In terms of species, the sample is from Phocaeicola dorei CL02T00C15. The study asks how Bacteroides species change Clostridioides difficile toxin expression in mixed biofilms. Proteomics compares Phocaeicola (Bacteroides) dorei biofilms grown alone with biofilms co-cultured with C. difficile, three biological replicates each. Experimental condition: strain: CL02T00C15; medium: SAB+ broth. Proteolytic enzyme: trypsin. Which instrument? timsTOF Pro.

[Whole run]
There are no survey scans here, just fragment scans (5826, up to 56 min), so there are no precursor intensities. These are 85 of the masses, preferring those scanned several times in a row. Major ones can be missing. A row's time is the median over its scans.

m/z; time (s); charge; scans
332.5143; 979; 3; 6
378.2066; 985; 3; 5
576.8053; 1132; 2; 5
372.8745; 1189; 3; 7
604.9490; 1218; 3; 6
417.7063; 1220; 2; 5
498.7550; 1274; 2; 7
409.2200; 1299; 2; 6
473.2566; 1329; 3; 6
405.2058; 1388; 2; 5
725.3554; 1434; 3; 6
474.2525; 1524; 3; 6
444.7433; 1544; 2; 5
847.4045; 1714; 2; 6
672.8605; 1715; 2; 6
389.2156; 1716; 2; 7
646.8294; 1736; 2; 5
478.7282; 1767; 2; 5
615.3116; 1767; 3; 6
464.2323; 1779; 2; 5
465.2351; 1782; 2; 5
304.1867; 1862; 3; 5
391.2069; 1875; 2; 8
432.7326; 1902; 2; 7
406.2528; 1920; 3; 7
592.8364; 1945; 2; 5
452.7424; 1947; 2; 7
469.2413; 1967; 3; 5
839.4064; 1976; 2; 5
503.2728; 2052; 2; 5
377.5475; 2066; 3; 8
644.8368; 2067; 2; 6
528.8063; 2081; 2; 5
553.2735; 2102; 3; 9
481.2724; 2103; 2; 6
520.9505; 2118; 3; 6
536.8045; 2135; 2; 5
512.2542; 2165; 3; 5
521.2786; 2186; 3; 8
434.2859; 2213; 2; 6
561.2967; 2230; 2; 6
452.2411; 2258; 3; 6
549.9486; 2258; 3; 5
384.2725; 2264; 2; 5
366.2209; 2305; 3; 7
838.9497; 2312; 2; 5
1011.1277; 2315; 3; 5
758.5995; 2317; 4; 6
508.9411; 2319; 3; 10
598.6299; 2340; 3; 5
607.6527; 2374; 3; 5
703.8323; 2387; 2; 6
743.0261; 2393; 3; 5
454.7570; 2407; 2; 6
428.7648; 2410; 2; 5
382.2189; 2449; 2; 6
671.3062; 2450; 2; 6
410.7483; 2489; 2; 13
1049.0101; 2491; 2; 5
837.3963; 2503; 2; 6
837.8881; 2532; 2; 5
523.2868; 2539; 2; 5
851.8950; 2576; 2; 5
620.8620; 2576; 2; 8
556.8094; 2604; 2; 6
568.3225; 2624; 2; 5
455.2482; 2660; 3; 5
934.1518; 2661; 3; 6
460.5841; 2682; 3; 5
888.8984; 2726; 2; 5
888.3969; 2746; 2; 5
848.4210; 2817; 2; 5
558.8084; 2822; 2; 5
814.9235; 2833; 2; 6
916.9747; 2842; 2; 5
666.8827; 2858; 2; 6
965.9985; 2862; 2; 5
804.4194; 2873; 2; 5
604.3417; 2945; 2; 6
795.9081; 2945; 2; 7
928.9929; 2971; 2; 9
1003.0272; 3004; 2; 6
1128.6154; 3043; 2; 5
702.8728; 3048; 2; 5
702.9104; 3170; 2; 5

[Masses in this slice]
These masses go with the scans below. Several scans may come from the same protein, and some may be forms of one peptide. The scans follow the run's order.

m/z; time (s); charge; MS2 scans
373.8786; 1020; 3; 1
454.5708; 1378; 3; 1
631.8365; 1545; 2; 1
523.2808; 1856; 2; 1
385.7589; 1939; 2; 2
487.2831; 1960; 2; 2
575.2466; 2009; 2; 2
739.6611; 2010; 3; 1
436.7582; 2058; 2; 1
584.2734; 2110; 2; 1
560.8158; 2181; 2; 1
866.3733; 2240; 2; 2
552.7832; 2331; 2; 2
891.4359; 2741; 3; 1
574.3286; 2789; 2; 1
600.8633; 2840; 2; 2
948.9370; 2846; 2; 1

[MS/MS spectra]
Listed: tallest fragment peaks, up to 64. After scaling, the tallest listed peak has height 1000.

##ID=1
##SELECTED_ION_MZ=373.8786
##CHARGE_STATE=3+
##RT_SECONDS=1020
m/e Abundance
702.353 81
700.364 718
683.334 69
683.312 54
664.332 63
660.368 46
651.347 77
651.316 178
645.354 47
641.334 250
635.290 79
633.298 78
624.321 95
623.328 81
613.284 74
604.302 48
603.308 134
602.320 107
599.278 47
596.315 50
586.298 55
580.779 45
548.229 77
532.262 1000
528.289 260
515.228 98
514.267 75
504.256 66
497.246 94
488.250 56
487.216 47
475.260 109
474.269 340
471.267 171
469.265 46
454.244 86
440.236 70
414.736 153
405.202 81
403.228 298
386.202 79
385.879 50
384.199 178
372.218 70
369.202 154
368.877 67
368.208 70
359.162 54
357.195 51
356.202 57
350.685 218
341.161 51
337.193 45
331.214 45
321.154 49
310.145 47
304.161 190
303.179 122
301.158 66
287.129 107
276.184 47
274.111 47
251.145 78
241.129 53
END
Likeliest peptide: KYKPEAVER
P(correct): 99%
Explained peaks: y2 = 304.16 | y3 = 403.23 | y4 = 474.27 | y5 = 603.31 | y6 = 700.36 | y6++ = 350.69 | y7++ = 414.74 | y3-NH3 = 386.20 | y6-NH3 = 683.33 | precursor-NH3+++ = 368.21

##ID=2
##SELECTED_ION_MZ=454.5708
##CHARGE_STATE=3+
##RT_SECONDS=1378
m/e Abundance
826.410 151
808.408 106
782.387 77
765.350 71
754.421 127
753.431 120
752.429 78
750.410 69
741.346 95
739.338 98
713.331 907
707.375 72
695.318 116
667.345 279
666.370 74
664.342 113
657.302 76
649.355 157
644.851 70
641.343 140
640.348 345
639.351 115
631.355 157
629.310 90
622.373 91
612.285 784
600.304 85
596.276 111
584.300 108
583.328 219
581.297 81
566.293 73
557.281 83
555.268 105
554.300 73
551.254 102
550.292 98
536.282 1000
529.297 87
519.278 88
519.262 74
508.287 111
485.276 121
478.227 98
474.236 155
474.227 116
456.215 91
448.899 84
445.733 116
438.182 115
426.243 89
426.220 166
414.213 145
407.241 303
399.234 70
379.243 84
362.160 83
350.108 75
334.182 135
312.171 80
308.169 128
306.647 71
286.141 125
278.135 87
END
Likeliest peptide: HVAVELTGENHR
P(correct): 99%
Explained peaks: y3 = 426.22 | y4 = 555.27 | y4++ = 278.14 | y5 = 612.29 | y5++ = 306.65 | y6 = 713.33 | y7 = 826.41 | y8++ = 478.23 | b3 = 308.17 | b4 = 407.24 | b5 = 536.28 | b6 = 649.36 | b7 = 750.41 | y6-H2O = 695.32 | y7-H2O = 808.41 | y9-NH3++ = 519.26 | b6-H2O = 631.36 | a4 = 379.24 | a5 = 508.29 | precursor-NH3+++ = 448.90

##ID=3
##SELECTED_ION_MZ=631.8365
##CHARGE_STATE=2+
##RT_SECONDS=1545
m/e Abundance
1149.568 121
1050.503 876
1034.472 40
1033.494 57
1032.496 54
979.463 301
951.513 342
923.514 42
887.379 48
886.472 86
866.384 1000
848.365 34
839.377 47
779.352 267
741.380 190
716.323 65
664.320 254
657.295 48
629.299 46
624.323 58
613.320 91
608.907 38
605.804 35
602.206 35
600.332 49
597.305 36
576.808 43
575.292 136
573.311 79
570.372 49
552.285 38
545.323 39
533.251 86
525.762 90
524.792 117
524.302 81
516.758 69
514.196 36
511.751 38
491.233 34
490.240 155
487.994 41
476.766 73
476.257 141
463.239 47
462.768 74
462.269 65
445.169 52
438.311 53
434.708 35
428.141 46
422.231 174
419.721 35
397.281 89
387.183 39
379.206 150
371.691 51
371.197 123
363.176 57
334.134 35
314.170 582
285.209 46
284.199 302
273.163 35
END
Likeliest peptide: IVALSDNQSSTK
P(correct): 99%
Explained peaks: y4 = 422.23 | y6 = 664.32 | y7 = 779.35 | y8 = 866.38 | y9 = 979.46 | y9++ = 490.24 | y10 = 1050.50 | y10++ = 525.76 | y11 = 1149.57 | y11++ = 575.29 | b3 = 284.20 | b4 = 397.28 | y5-NH3 = 533.25 | y8-H2O = 848.37 | y10-H2O = 1032.50 | y10-NH3 = 1033.49 | y10-H2O++ = 516.76 | int SDNQ = 445.17

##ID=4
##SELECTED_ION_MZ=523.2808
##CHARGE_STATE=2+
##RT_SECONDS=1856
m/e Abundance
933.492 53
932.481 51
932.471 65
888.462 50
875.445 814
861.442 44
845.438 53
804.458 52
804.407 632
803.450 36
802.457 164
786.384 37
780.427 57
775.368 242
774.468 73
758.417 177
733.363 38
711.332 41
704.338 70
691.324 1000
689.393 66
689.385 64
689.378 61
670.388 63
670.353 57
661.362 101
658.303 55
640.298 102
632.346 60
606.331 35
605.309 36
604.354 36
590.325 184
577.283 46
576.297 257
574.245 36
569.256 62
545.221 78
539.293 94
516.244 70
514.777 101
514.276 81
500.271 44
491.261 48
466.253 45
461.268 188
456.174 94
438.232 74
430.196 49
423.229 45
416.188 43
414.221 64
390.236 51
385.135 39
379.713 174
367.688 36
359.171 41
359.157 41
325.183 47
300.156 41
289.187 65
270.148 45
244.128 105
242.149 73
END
Likeliest peptide: GLALDDATAAK
P(correct): 99%
Explained peaks: y3 = 289.19 | y4 = 390.24 | y5 = 461.27 | y6 = 576.30 | y7 = 691.32 | y8 = 804.41 | y9 = 875.45 | b3 = 242.15 | precursor-H2O++ = 514.28 | int ATA = 244.13 | int ALD = 300.16 | int DATA = 359.16 | precursor-H2O++ M+1 = 514.78

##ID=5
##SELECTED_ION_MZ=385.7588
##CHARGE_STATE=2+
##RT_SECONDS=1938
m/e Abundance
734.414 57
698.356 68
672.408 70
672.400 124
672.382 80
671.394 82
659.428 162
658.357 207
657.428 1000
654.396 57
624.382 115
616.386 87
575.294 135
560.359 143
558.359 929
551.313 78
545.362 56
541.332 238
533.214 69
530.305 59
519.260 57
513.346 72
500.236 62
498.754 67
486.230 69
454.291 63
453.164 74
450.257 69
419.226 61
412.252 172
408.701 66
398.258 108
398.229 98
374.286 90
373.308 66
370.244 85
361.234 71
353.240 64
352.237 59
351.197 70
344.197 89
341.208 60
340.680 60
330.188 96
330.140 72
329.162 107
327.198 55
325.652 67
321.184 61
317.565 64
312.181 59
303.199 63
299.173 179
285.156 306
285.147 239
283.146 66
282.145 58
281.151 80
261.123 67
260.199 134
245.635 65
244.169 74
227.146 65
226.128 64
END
Likeliest peptide: IVNAILK
P(correct): 90%
Explained peaks: y2 = 260.20 | y5 = 558.36 | y6 = 657.43 | b3 = 327.20 | y5-NH3 = 541.33 | int VNA = 285.16 | int NAI = 299.17 | int NAIL = 412.25

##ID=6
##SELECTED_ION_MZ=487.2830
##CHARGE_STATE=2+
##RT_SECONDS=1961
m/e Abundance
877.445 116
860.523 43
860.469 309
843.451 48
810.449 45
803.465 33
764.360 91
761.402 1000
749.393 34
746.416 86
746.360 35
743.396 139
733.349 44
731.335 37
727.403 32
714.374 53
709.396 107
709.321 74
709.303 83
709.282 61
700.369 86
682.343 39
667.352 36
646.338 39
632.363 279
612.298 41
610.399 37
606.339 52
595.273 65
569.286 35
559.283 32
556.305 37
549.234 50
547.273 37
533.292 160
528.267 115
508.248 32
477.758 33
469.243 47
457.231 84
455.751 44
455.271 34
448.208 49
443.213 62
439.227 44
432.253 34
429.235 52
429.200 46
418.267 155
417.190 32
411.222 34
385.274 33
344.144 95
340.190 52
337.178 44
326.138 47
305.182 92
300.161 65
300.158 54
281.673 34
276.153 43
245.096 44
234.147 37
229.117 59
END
Likeliest peptide: IVEVDIASK
P(correct): 99%
Explained peaks: y2 = 234.15 | y3 = 305.18 | y4 = 418.27 | y5 = 533.29 | y6 = 632.36 | y7 = 761.40 | y8 = 860.47 | b5 = 556.31 | y7-H2O = 743.40 | y8-NH3 = 843.45 | int VE = 229.12 | int DIA = 300.16 | int EVD = 344.14 | int VEVD = 443.21 | int EVDI = 457.23

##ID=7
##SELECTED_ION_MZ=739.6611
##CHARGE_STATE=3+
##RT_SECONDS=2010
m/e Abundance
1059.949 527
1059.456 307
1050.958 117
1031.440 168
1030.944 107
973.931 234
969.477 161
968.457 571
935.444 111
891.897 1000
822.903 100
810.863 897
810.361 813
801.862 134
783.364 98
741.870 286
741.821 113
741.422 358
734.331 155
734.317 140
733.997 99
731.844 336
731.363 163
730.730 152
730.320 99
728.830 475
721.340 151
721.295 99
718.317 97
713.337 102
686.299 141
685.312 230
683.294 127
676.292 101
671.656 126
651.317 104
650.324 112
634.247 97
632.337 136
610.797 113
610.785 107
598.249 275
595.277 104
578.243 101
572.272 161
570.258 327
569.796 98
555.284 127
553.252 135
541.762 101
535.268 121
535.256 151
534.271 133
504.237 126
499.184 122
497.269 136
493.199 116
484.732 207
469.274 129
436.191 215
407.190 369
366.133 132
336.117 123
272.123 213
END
Likeliest peptide: VGDYYYSDATFSSEKNENK
P(correct): 99%
Explained peaks: y4 = 504.24 | y5 = 632.34 | y8 = 935.44 | y9++ = 541.76 | y12++ = 685.31 | y13++ = 728.83 | y14++ = 810.36 | y15++ = 891.90 | y17++ = 1030.94 | y18++ = 1059.46 | b3 = 272.12 | b5 = 598.25 | y14-NH3++ = 801.86 | y18-NH3++ = 1050.96 | a5 = 570.26 | precursor-NH3+++ = 734.00 | int GDY = 336.12 | int ATFS = 407.19 | int GDYY = 499.18 | precursor-NH3+++ M+1 = 734.33 | y14++ M+1 = 810.86 | y17++ M+1 = 1031.44 | y18++ M+1 = 1059.95

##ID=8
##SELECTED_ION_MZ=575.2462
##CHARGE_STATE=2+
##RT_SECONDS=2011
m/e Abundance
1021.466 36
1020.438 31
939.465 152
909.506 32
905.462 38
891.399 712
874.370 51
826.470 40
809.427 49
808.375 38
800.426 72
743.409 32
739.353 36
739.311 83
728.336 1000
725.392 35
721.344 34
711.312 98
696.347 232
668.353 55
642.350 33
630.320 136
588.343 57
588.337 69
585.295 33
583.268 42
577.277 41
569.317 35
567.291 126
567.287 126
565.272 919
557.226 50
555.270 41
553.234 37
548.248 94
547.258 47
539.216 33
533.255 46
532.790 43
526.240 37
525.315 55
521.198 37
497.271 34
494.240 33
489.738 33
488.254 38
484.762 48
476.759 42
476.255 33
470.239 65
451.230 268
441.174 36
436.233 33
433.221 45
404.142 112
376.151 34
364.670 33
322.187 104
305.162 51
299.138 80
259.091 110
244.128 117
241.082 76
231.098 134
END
Likeliest peptide: EEYYNEFR
P(correct): 99%
Explained peaks: y2 = 322.19 | y3 = 451.23 | y4 = 565.27 | y5 = 728.34 | y5++ = 364.67 | y6 = 891.40 | y7 = 1020.44 | b2 = 259.09 | y2-NH3 = 305.16 | y3-H2O = 433.22 | y4-H2O = 547.26 | y4-NH3 = 548.25 | y5-NH3 = 711.31 | y6-NH3 = 874.37 | b2-H2O = 241.08 | b3-H2O = 404.14 | a2 = 231.10 | int YYN = 441.17

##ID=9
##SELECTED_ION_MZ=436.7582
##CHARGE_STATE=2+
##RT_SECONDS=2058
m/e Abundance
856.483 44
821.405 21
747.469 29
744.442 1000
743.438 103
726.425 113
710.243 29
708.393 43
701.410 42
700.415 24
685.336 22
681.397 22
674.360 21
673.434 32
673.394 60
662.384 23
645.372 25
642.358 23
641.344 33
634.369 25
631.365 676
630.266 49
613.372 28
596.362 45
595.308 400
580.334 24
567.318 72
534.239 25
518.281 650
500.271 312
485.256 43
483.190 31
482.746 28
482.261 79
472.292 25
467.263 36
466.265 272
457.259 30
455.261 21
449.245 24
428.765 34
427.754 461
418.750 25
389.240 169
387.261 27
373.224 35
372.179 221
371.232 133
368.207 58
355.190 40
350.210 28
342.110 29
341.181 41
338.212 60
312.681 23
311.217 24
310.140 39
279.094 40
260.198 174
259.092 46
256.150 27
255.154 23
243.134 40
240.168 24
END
Likeliest peptide: QLIEELK
P(correct): 90%
Competing matches: QIIEELK, 10%
Explained peaks, assuming the first: y2 = 260.20 | y3 = 389.24 | y4 = 518.28 | y5 = 631.37 | y6 = 744.44 | y3-H2O = 371.23 | y4-H2O = 500.27 | b3-NH3 = 338.21 | b4-H2O = 466.27 | b5-H2O = 595.31 | b6-H2O = 708.39 | precursor-H2O++ = 427.75 | int IE = 243.13 | int EE = 259.09 | int IEE = 372.18

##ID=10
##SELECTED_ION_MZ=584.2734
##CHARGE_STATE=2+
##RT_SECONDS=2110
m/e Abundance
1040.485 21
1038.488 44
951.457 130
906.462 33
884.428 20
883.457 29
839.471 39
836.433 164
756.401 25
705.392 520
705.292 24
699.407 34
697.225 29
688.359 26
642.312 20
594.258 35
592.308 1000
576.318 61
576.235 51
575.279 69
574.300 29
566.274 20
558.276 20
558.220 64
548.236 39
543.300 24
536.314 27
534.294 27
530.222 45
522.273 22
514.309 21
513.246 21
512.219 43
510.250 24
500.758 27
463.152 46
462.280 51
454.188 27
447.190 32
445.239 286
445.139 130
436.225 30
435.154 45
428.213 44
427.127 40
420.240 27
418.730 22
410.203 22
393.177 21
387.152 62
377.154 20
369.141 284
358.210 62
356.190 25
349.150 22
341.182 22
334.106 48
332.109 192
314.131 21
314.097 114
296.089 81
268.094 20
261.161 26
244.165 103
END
Likeliest peptide: ESDMIFSNPK
P(correct): 99%
Explained peaks: y2 = 244.17 | y3 = 358.21 | y4 = 445.24 | y5 = 592.31 | y6 = 705.39 | y7 = 836.43 | y8 = 951.46 | y9 = 1038.49 | b3 = 332.11 | b4 = 463.15 | b5 = 576.24 | y3-NH3 = 341.18 | y4-NH3 = 428.21 | y5-H2O = 574.30 | y5-NH3 = 575.28 | y6-NH3 = 688.36 | y7-NH3++ = 410.20 | b3-H2O = 314.10 | b4-H2O = 445.14 | b5-H2O = 558.22 | b6-H2O = 705.29 | a4 = 435.15 | a5 = 548.24 | int IF = 261.16 | int SDM = 334.11 | int FSN = 349.15 | int SDMI = 447.19

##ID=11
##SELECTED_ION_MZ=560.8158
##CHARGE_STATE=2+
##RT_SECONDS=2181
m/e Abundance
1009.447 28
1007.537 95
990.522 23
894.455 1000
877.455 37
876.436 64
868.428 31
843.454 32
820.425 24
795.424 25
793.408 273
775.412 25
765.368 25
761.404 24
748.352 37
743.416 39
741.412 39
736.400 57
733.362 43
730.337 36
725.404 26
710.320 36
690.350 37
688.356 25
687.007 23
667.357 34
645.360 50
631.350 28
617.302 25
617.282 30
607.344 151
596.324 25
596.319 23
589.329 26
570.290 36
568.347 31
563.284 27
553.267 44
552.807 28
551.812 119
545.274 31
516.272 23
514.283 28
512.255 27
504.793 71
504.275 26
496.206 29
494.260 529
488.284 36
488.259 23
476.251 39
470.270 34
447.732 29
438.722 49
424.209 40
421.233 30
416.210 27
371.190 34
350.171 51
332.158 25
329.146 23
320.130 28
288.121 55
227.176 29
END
Likeliest peptide: IITGEIPSYK
P(correct): 99%
Explained peaks: y4 = 494.26 | y5 = 607.34 | y7 = 793.41 | y8 = 894.46 | y8++ = 447.73 | y9 = 1007.54 | y9++ = 504.28 | b2 = 227.18 | b5 = 514.28 | y4-H2O = 476.25 | y5-H2O = 589.33 | y8-H2O = 876.44 | y8-H2O++ = 438.72 | y9-NH3 = 990.52 | precursor-H2O++ = 551.81 | int TGE = 288.12

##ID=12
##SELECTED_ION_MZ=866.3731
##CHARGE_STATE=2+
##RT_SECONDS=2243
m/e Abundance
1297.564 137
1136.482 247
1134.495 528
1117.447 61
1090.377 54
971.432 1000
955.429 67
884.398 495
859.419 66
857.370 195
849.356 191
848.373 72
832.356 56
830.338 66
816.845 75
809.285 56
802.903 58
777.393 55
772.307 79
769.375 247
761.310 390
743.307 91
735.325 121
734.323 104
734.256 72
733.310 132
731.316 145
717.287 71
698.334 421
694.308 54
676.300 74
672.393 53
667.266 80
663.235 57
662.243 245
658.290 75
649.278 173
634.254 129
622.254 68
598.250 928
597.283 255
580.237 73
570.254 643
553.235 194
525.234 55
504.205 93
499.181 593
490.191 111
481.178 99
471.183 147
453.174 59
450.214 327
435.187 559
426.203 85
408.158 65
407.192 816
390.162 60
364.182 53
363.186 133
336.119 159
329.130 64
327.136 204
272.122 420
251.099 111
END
Compared with scan 7, this peptide measures about 485.23 Da lighter. Shared peaks include that scan's b3 and b5. Moved by the same mass, divided by the ion's charge: scan 7's y8 to 450.21 (y4 here), y15++ to 649.28 (y11++ here), y18++ to 816.85 (y14++ here).
Likeliest peptide: VGDYYYSDATFSSEK
P(correct): 99%
Explained peaks: y3 = 363.19 | y4 = 450.21 | y5 = 597.28 | y6 = 698.33 | y7 = 769.38 | y8 = 884.40 | y9 = 971.43 | y10 = 1134.50 | y11 = 1297.56 | y11++ = 649.28 | y14++ = 816.85 | b3 = 272.12 | b4 = 435.19 | b5 = 598.25 | b6 = 761.31 | b5-H2O = 580.24 | b6-H2O = 743.31 | b7-H2O = 830.34 | b10-H2O = 1117.45 | a4 = 407.19 | a5 = 570.25 | precursor-H2O++ = 857.37 | int YY = 327.14 | int GDY = 336.12 | int GDYY = 499.18

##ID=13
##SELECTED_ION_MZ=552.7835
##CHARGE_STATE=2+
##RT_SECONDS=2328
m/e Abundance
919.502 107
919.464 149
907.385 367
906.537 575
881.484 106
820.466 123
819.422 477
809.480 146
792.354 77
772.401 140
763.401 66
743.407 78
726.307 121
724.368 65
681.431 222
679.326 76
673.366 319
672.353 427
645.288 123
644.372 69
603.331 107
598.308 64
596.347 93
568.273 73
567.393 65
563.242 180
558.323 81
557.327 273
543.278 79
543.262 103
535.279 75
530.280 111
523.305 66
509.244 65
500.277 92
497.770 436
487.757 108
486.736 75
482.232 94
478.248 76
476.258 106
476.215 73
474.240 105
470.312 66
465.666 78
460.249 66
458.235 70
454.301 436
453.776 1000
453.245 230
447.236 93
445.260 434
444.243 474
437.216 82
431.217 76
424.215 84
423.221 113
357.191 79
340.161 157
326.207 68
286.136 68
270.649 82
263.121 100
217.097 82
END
Likeliest peptide: GEVFDIPAEK
P(correct): 90%
Explained peaks: y4 = 444.24 | y5 = 557.33 | y6 = 672.35 | y7 = 819.42 | b3 = 286.14

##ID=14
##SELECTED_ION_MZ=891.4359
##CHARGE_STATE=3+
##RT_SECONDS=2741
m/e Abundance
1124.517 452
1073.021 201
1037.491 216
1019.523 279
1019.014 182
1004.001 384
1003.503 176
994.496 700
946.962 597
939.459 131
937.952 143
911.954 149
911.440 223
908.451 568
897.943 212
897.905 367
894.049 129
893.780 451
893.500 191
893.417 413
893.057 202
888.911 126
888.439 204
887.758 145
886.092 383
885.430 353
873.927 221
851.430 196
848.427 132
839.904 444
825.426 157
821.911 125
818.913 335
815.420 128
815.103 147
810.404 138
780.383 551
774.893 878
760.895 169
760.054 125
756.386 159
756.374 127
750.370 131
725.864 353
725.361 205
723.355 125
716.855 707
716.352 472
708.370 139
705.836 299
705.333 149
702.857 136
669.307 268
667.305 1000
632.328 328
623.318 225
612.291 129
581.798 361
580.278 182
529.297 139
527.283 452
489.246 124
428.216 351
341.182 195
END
Likeliest peptide: GATIHVETGQPATWVSEGAISDFNGK
P(correct): 90%
Explained peaks: y5 = 580.28 | y6 = 667.31 | y7 = 780.38 | y8 = 851.43 | y9 = 908.45 | y10 = 1037.49 | y11 = 1124.52 | y12++ = 612.29 | y13++ = 705.33 | y16++ = 839.90 | b7 = 708.37 | b10 = 994.50 | b12++ = 581.80 | b13++ = 632.33 | b14++ = 725.36 | b15++ = 774.89 | b18++ = 911.44 | b19++ = 946.96 | b20++ = 1003.50 | b9-H2O = 848.43 | b10-NH3++ = 489.25 | b13-H2O++ = 623.32 | b14-H2O++ = 716.35 | b14-NH3++ = 716.86 | b17-H2O++ = 873.93 | b19-H2O++ = 937.95 | precursor-H2O+++ = 885.43 | b14++ M+1 = 725.86 | b20++ M+1 = 1004.00

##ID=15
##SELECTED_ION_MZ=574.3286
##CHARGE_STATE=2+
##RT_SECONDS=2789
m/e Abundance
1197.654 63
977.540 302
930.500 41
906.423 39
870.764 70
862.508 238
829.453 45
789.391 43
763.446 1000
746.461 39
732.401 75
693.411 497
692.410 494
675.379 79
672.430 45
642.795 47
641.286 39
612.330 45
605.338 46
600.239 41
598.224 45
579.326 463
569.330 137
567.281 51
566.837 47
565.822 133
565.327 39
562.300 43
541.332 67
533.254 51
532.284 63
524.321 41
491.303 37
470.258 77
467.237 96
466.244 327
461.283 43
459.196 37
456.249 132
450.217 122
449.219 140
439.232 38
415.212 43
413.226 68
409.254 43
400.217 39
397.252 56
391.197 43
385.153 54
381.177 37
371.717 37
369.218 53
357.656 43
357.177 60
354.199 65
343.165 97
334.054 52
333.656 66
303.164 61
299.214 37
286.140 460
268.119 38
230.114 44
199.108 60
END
Likeliest peptide: GIDVALLYQR
P(correct): 99%
Explained peaks: y3 = 466.24 | y4 = 579.33 | y5 = 692.41 | y6 = 763.45 | y7 = 862.51 | y8 = 977.54 | b3 = 286.14 | b5 = 456.25 | b6 = 569.33 | y3-NH3 = 449.22 | y4-NH3 = 562.30 | y5-NH3 = 675.38 | a6 = 541.33 | precursor-H2O++ = 565.33

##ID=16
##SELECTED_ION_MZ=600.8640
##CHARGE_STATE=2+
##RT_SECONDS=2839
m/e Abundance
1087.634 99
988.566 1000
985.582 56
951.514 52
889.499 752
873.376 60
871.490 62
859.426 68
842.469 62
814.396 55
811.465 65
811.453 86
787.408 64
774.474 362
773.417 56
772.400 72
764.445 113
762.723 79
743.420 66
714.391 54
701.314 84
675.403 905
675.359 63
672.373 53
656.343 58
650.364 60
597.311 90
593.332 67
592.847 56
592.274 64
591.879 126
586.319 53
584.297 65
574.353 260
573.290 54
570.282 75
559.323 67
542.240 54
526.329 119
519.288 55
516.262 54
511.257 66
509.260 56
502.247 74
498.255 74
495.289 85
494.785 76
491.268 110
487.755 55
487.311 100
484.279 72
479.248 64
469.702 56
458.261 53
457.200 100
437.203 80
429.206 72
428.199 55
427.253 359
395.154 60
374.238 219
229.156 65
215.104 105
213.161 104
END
Likeliest peptide: LVVDVTSLGLGK
P(correct): 99%
Explained peaks: y4 = 374.24 | y6 = 574.35 | y7 = 675.40 | y8 = 774.47 | y9 = 889.50 | y10 = 988.57 | y10++ = 494.79 | y11 = 1087.63 | b2 = 213.16 | b4 = 427.25 | b5 = 526.33 | b7 = 714.39 | y9-H2O = 871.49 | int VD = 215.10 | y10++ M+1 = 495.29

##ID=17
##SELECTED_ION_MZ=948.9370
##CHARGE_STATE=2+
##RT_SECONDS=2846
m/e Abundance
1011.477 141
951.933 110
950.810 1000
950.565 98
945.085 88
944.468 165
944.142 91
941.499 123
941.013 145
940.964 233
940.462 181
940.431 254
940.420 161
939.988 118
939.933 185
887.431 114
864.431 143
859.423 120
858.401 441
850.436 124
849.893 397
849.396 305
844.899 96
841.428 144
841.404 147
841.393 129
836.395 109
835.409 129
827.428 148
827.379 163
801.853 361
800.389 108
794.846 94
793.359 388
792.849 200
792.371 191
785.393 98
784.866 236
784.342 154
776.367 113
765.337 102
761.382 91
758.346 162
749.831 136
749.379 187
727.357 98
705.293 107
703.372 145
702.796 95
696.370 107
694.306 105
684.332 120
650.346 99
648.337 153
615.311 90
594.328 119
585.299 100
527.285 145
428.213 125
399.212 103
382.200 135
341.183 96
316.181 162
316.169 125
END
Likeliest peptide: LKDYQTDFDFNQSLY
P(correct): 99%
Explained peaks: y3 = 382.20 | b5 = 648.34 | b6 = 749.38 | b8 = 1011.48 | b11++ = 694.31 | b12++ = 758.35 | b13++ = 801.85 | b14++ = 858.40 | b12-NH3++ = 749.83 | b13-H2O++ = 792.85 | b13-NH3++ = 793.36 | b14-H2O++ = 849.40 | b14-NH3++ = 849.89 | precursor-H2O++ = 939.93 | precursor-NH3++ = 940.42 | precursor-H2O++ M+1 = 940.43

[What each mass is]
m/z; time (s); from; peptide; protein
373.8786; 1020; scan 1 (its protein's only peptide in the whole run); KYKPEAVER; Nitroreductase (A0A0K2HGW7) (rests on one peptide)
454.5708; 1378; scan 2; HVAVELTGENHR; rfbC
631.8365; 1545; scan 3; IVALSDNQSSTK; DUF1566 domain-containing protein (A0AA95HPQ4)
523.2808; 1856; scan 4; GLALDDATAAK; Uncharacterized protein (A0A854LJY6)
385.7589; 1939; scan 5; IVNAILK; rplY
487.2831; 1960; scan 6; IVEVDIASK; Tricorn protease homolog (A0A412ZIV9)
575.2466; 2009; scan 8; EEYYNEFR; Uncharacterized protein (A0A854LJY6)
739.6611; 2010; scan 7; VGDYYYSDATFSSEKNENK; DUF1566 domain-containing protein (A0AA95HPQ4)
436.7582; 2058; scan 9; QLIEELK; greA
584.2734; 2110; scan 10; ESDMIFSNPK; HIT family protein (A0A5C6KDU9)
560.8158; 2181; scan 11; IITGEIPSYK; HIT family protein (A0A5C6KDU9)
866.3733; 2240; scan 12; VGDYYYSDATFSSEK; DUF1566 domain-containing protein (A0AA95HPQ4)
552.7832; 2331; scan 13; GEVFDIPAEK; Tricorn protease homolog (A0A412ZIV9)
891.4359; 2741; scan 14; GATIHVETGQPATWVSEGAISDFNGK; DUF1566 domain-containing protein (A0AA95HPQ4)
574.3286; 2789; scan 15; GIDVALLYQR; Endonuclease (A0A076IQV4)
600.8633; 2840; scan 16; LVVDVTSLGLGK; rplY
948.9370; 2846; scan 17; LKDYQTDFDFNQSLY; rfbC

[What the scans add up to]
- Scans 2 and 17: 2 peptides of dTDP-4-dehydrorhamnose 3,5-epimerase (rfbC, A0A858XPS8). These scans cover residues 97-108 and 175-189 of its 189 residues.
- Scans 3, 7, 12 and 14: 4 peptides of DUF1566 domain-containing protein (QNN11_21910, A0AA95HPQ4). These scans cover residues 282-300, 328-339 and 386-411 of its 517 residues.
- Scans 4 and 8: 2 peptides of Uncharacterized protein (GKD17_05140, A0A854LJY6). These scans cover residues 53-63 and 126-133 of its 182 residues.
- Scans 5 and 16: 2 peptides of Large ribosomal subunit protein bL25 (rplY, A0A5C6KAJ2). These scans cover residues 75-81 and 147-158 of its 198 residues.
- Scans 6 and 13: 2 peptides of Tricorn protease homolog (DWW04_03340, A0A412ZIV9). These scans cover residues 333-342 and 422-430 of its 1074 residues.
- Scans 10 and 11: 2 peptides of HIT family protein (FSA04_17690, A0A5C6KDU9). These scans cover residues 8-17 and 102-111 of its 135 residues.